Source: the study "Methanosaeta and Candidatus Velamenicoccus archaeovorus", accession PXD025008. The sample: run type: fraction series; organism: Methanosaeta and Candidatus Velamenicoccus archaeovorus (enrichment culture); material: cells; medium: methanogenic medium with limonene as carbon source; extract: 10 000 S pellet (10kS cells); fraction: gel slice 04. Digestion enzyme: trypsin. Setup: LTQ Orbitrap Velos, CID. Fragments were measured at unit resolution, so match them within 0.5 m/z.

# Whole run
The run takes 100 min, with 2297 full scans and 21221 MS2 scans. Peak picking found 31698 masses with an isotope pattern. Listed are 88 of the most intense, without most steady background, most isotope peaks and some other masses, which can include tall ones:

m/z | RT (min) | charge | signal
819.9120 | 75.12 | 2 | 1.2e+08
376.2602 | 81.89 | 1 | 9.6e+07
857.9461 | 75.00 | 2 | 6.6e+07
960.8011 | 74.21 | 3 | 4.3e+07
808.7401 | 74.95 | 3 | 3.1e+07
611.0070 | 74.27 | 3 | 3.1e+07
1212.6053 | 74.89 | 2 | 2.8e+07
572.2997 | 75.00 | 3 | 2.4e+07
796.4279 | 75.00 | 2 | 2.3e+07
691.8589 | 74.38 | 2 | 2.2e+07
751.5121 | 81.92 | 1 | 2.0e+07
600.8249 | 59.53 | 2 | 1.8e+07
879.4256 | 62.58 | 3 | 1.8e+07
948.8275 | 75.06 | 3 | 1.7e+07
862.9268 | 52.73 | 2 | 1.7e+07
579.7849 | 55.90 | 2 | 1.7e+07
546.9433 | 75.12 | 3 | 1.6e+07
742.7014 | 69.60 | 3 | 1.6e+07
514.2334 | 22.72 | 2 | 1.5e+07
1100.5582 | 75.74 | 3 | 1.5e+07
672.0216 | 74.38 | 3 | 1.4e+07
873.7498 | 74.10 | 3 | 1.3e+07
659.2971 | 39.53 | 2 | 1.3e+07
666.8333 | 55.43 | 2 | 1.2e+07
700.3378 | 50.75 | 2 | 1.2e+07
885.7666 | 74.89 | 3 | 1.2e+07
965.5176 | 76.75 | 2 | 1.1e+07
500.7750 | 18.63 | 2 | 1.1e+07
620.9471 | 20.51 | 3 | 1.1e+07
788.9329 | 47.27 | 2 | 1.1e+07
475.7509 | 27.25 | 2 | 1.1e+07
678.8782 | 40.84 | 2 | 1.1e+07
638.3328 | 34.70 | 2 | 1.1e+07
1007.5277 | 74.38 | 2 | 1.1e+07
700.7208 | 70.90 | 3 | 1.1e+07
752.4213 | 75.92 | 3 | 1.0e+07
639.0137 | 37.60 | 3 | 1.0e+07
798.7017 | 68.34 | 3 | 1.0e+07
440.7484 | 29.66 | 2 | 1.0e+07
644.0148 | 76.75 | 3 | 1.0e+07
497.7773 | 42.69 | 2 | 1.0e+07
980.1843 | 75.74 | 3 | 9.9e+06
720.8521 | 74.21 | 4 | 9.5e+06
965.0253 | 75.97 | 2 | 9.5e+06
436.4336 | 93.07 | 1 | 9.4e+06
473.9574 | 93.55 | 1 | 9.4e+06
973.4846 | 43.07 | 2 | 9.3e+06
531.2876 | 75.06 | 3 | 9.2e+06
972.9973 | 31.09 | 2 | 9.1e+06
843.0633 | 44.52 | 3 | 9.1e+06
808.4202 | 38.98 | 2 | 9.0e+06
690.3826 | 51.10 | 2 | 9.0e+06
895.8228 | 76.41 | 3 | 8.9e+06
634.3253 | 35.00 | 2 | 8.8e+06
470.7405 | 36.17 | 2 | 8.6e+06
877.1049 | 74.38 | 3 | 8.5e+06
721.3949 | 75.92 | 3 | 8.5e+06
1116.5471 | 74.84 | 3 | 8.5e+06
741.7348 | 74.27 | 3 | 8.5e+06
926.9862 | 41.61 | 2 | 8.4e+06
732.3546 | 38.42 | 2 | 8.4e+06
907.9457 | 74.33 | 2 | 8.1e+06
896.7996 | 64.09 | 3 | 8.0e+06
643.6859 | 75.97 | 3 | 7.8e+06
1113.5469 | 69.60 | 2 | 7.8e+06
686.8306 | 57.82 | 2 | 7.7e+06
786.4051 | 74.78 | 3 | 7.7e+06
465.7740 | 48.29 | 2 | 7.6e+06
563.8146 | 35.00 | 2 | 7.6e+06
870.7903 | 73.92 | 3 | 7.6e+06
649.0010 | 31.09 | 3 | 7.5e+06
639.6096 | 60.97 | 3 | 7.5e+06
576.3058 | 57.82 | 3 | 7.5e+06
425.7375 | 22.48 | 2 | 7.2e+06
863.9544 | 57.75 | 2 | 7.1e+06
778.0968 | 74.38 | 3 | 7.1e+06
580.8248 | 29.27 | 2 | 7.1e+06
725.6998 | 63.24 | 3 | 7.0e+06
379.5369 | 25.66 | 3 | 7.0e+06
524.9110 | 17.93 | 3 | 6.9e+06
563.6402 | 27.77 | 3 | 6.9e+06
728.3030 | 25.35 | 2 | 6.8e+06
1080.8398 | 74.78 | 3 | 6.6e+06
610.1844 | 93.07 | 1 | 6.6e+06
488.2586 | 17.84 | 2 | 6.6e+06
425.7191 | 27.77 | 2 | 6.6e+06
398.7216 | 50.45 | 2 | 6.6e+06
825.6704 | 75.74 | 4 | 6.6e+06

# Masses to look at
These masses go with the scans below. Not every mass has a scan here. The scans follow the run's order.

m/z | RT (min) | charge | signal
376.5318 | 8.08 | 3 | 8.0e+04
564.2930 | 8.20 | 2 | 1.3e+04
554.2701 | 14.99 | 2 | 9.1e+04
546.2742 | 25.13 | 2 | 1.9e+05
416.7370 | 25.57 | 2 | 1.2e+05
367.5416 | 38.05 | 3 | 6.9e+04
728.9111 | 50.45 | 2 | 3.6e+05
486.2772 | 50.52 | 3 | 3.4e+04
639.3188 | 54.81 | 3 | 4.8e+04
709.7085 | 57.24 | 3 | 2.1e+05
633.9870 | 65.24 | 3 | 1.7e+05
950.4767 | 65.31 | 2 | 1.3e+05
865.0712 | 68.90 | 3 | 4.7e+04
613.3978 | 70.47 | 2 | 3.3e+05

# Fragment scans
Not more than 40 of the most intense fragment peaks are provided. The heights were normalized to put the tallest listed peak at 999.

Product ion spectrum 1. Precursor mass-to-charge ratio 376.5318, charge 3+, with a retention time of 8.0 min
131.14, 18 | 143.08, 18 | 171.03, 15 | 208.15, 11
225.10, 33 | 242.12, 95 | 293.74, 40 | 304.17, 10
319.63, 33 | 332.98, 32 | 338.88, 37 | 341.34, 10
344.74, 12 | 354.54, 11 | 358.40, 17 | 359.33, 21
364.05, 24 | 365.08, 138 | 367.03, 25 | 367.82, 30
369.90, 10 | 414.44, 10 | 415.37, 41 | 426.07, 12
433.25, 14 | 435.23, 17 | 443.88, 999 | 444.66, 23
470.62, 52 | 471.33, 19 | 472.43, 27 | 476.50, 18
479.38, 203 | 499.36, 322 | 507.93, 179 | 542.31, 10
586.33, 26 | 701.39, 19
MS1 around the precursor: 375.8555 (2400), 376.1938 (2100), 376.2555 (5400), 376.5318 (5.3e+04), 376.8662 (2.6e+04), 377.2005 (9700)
Assignment: LQGKDPNAER
Reliability: high, 99%
Annotated peaks: [(443.88, "y8++"), (507.93, "y9++"), (242.12, "b2+"), (415.37, "y7++"), (293.74, "y5++"), (225.10, "b2-NH3+"), (586.33, "y5+")]

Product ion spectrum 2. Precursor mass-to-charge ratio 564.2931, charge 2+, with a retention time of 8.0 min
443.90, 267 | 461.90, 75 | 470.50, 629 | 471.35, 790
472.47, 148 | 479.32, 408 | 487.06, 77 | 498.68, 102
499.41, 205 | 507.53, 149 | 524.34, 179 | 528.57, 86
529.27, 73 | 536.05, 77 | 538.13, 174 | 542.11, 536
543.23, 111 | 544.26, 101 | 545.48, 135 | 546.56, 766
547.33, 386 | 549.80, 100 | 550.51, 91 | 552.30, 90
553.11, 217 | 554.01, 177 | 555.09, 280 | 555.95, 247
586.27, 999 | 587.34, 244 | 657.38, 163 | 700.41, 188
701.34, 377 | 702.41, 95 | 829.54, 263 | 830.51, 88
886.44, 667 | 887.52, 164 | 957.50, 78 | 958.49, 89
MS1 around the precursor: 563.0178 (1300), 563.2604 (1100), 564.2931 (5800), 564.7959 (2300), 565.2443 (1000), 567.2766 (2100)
Assignment: LQGKDPNAER
Reliability: high, 99%
Annotated peaks: [(586.27, "y5+"), (886.44, "y8+"), (701.34, "y6+"), (443.90, "y8++"), (829.54, "y7+"), (587.34, "y5+ isotope"), (524.34, "b5-H2O+"), (887.52, "y8+ isotope"), (702.41, "y6+ isotope"), (830.51, "y7+ isotope")]

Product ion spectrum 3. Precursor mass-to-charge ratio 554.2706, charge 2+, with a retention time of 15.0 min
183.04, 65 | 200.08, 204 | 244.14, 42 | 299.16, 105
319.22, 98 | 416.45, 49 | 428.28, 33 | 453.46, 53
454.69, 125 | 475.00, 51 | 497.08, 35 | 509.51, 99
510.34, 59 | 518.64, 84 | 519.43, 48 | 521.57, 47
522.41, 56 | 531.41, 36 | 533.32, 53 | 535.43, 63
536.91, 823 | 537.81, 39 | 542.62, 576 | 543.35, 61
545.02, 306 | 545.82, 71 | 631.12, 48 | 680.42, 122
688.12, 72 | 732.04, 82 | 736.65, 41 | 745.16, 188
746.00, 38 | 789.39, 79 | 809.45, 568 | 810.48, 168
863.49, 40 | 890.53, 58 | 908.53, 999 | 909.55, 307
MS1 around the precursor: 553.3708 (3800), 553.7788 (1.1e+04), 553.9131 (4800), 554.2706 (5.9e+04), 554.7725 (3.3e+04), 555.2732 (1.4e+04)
Assignment: AQVEM(+15.99)DVTAK
Reliability: high, 99%
Annotated peaks: [(908.53, "y8+"), (809.45, "y7+"), (909.55, "y8+ isotope"), (545.02, "parent-H2O++"), (200.08, "b2+"), (810.48, "y7+ isotope"), (454.69, "y8++"), (680.42, "y6+"), (299.16, "b3+"), (319.22, "y3+"), (518.64, "y9++"), (789.39, "b7+"), (183.04, "b2-NH3+"), (533.32, "y5+"), (428.28, "b4+")]

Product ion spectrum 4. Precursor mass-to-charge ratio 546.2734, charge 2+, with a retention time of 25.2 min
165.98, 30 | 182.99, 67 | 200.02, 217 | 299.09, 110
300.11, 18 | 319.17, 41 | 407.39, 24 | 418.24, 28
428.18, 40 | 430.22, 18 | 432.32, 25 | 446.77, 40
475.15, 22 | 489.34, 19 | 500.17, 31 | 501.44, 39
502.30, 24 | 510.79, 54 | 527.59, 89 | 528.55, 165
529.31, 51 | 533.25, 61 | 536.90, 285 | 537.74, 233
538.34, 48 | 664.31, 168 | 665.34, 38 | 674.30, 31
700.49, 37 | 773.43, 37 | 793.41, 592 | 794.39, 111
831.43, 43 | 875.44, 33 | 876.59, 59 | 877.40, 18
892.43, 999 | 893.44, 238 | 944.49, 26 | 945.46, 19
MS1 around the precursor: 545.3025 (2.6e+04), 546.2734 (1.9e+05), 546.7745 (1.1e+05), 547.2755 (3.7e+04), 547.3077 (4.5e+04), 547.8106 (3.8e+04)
Relative to scan 3, this peptide measures about 15.99 Da lighter. Shared peaks include scan 3's b2+, b3+, b4+, y3+ and y5+. Shifted by that mass, divided by the ion's charge: that scan's b7+ to 773.43, y6+ to 664.31, y7+ to 793.41, y8+ to 892.43, y8++ to 446.77.
Assignment: AQVEMDVTAK
Reliability: high, 99%
Annotated peaks: [(892.43, "y8+"), (793.41, "y7+"), (536.90, "parent-H2O++"), (893.44, "y8+ isotope"), (200.02, "b2+"), (664.31, "y6+"), (794.39, "y7+ isotope"), (299.09, "b3+"), (182.99, "b2-NH3+"), (533.25, "y5+"), (510.79, "y9++"), (319.17, "y3+"), (428.18, "b4+"), (446.77, "y8++"), (665.34, "y6+ isotope"), (773.43, "b7+"), (875.44, "y8-NH3+"), (674.30, "b6+"), (418.24, "y4+"), (945.46, "b9+")]

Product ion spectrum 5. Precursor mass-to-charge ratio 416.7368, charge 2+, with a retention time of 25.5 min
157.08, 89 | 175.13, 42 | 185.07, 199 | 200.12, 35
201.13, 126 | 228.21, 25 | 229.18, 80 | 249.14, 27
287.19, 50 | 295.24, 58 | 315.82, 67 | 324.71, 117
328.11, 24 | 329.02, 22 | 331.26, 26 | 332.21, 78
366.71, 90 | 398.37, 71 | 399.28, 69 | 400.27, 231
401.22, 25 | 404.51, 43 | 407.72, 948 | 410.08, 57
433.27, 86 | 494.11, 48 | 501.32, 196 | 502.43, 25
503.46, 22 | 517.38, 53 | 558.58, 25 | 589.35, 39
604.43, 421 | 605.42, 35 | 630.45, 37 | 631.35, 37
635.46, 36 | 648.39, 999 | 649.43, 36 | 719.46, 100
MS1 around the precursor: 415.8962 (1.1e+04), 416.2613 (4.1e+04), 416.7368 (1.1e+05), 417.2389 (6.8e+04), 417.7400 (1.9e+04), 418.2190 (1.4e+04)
Assignment: IAFTPQR
Reliability: high, 99%
Annotated peaks: [(648.39, "y5+"), (407.72, "parent-H2O++"), (400.27, "y3+"), (185.07, "b2+"), (501.32, "y4+"), (324.71, "y5++"), (719.46, "y6+"), (157.08, "a2+ or y1-H2O+"), (433.27, "b4+"), (332.21, "b3+"), (175.13, "y1+"), (649.43, "y5+ isotope"), (401.22, "y3+ isotope")]

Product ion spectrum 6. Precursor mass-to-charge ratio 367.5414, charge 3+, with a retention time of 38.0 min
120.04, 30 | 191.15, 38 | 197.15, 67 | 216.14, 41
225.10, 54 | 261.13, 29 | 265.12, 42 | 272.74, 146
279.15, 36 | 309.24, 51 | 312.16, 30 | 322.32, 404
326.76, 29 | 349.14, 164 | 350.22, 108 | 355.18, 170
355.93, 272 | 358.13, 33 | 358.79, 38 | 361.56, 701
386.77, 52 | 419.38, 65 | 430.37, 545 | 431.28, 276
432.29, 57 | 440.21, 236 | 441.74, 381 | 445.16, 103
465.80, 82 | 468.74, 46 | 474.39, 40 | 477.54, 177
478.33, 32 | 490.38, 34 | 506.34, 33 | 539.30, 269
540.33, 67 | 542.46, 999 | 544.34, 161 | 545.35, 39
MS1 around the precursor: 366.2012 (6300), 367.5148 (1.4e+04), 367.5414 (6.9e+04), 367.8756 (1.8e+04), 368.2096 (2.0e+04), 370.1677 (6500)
Assignment: QLSEVLFHK
Reliability: high, 99%
Annotated peaks: [(361.56, "parent-H2O+++"), (430.37, "y7++"), (322.32, "y5++"), (539.30, "b5-H2O+"), (440.21, "b4-H2O+"), (544.34, "y4+"), (272.74, "y4++"), (540.33, "b5-H2O+ isotope"), (225.10, "b2-NH3+"), (386.77, "y6++"), (545.35, "y4+ isotope"), (120.04, "imm. F"), (312.16, "b3-NH3+")]

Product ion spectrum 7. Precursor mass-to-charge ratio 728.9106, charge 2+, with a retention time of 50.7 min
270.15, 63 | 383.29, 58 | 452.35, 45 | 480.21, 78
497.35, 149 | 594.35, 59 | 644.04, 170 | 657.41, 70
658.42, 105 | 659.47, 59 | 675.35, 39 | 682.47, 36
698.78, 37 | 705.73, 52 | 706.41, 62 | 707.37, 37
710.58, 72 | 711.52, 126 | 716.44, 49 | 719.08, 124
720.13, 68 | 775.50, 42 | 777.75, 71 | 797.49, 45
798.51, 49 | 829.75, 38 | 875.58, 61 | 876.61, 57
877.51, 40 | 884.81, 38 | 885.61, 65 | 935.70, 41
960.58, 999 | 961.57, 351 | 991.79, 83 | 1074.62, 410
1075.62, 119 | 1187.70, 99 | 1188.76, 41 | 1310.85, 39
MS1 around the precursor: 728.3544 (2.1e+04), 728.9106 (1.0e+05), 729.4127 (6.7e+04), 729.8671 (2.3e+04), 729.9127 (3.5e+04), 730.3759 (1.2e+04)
Assignment: AVVLNPEFNNVIK
Reliability: high, 99%
Annotated peaks: [(960.58, "y8+"), (1074.62, "y9+"), (961.57, "y8+ isotope"), (644.04, "y11++"), (497.35, "b5+"), (1075.62, "y9+ isotope"), (1187.70, "y10+"), (480.21, "b5-NH3+"), (270.15, "b3+"), (706.41, "b7-NH3+"), (594.35, "b6+"), (383.29, "b4+"), (716.44, "y6-H2O+"), (1188.76, "y10+ isotope"), (1310.85, "b12+"), (707.37, "b7-NH3+ isotope")]

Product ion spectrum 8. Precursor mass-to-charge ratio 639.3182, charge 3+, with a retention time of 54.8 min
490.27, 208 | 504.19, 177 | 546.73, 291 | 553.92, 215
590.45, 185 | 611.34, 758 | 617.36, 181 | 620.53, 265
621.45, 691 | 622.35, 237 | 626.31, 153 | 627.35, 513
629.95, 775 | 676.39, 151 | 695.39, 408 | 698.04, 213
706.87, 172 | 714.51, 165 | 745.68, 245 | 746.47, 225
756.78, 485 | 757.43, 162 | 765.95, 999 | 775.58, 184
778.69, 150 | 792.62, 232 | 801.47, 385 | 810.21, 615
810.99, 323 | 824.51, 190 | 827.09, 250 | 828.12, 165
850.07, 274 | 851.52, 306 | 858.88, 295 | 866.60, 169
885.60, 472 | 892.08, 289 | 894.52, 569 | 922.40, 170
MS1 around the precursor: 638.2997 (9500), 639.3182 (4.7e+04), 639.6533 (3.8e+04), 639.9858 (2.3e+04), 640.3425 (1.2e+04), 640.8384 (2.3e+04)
Assignment: GAADAPLVEIGM(+15.99)GTLDQNK
Reliability: high, 99%
Annotated peaks: [(765.95, "y14++"), (611.34, "y11++"), (894.52, "y17++"), (885.60, "b18++"), (695.39, "b8+"), (801.47, "y15++"), (858.88, "y16++"), (546.73, "y10++"), (698.04, "b15-H2O++"), (490.27, "y9++"), (824.51, "b9+"), (775.58, "y7+"), (617.36, "y5+"), (504.19, "y4+"), (706.87, "b15++"), (922.40, "y8+")]

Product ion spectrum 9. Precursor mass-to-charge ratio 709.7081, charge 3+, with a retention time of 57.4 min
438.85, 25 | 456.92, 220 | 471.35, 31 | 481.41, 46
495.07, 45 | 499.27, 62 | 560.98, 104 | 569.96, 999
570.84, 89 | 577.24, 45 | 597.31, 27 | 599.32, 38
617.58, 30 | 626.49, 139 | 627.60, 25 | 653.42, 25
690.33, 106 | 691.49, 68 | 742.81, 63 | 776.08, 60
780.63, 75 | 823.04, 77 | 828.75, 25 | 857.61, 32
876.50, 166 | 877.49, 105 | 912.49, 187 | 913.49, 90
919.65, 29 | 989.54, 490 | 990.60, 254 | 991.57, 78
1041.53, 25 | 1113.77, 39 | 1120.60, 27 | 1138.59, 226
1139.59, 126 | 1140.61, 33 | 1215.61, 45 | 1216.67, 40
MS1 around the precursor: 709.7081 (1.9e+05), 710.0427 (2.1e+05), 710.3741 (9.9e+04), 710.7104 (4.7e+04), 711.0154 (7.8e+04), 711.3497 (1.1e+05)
Assignment: DKVAYIWIPEPTDQPVQK
Reliability: high, 99%
Annotated peaks: [(569.96, "y10++"), (989.54, "b8+"), (990.60, "b8+ isotope"), (1138.59, "y10+"), (456.92, "y8++"), (912.49, "y8+"), (876.50, "b7+"), (626.49, "y11++"), (1139.59, "y10+ isotope"), (690.33, "b6+"), (560.98, "y10-H2O++"), (913.49, "y8+ isotope"), (776.08, "y13++"), (1215.61, "b10+"), (577.24, "b5+"), (1216.67, "b10+ isotope"), (599.32, "y5+"), (857.61, "y14++"), (471.35, "y4+"), (1120.60, "y10-H2O+"), (1041.53, "y9+"), (438.85, "b7++")]

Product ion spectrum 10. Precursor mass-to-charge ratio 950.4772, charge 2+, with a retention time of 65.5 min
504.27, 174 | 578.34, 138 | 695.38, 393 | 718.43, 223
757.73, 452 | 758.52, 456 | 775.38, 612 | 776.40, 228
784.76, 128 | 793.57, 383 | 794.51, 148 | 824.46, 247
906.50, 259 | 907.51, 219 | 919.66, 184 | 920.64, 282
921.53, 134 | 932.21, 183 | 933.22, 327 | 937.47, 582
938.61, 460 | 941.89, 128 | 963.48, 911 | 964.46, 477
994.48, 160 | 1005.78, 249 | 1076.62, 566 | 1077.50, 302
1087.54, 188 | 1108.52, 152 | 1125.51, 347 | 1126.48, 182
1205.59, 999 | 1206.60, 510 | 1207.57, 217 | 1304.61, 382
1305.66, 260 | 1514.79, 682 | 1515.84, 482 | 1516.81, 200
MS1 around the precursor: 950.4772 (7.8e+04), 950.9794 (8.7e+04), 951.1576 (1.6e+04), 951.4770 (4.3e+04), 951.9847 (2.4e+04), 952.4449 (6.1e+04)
Relative to scan 8, this peptide measures about 15.99 Da lighter. Recurring here: scan 8's b8+, b9+, y4+ and y7+. Shifted by that mass, divided by the ion's charge: that scan's y8+ to 906.50, y15++ to 793.57.
Assignment: GAADAPLVEIGMGTLDQNK
Reliability: high, 99%
Annotated peaks: [(1205.59, "y11+"), (963.48, "y9+"), (1514.79, "y14+"), (775.38, "y7+"), (937.47, "b10+"), (1076.62, "y10+"), (1206.60, "y11+ isotope"), (1515.84, "y14+ isotope"), (964.46, "y9+ isotope"), (695.38, "b8+"), (793.57, "y15++"), (1304.61, "y12+"), (1125.51, "b12+"), (1077.50, "y10+ isotope"), (1305.66, "y12+ isotope"), (906.50, "y8+"), (824.46, "b9+"), (776.40, "y7+ isotope"), (718.43, "y6+"), (1126.48, "b12+ isotope"), (504.27, "y4+"), (994.48, "b11+"), (578.34, "b7-H2O+")]

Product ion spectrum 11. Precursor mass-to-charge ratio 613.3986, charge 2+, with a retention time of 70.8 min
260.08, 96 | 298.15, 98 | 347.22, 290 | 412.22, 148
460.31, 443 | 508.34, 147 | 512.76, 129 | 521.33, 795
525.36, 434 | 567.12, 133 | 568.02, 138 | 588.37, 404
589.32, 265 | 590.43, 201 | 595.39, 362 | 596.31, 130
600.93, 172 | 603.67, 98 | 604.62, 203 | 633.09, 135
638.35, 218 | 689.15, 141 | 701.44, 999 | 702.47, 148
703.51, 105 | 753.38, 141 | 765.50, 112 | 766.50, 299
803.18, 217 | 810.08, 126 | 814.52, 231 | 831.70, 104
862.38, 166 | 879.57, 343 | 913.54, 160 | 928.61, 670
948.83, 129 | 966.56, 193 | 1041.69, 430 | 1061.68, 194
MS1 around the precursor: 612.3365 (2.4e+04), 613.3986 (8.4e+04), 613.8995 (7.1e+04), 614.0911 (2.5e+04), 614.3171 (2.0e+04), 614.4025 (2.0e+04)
Assignment: AIINLLQLSIK
Reliability: high, 99%
Annotated peaks: [(701.44, "y6+"), (521.33, "y9++"), (928.61, "y8+"), (460.31, "y4+"), (525.36, "b5+"), (1041.69, "y9+"), (588.37, "y5+"), (879.57, "b8+"), (766.50, "b7+"), (347.22, "y3+"), (814.52, "y7+"), (638.35, "b6+"), (604.62, "parent-H2O++"), (1061.68, "b10-H2O+"), (966.56, "b9+"), (412.22, "b4+"), (702.47, "y6+ isotope"), (508.34, "b5-NH3+"), (298.15, "b3+"), (260.08, "y2+")]

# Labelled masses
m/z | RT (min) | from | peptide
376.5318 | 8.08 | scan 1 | LQGKDPNAER
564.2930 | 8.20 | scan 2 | LQGKDPNAER
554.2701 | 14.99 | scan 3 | AQVEM(+15.99)DVTAK
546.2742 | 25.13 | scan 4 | AQVEMDVTAK
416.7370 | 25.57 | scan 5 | IAFTPQR
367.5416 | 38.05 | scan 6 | QLSEVLFHK
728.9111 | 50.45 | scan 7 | AVVLNPEFNNVIK
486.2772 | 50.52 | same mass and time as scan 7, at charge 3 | AVVLNPEFNNVIK
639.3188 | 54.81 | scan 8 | GAADAPLVEIGM(+15.99)GTLDQNK
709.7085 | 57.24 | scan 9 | DKVAYIWIPEPTDQPVQK
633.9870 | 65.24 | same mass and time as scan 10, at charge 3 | GAADAPLVEIGMGTLDQNK
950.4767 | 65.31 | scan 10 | GAADAPLVEIGMGTLDQNK
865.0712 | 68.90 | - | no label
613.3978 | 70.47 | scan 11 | AIINLLQLSIK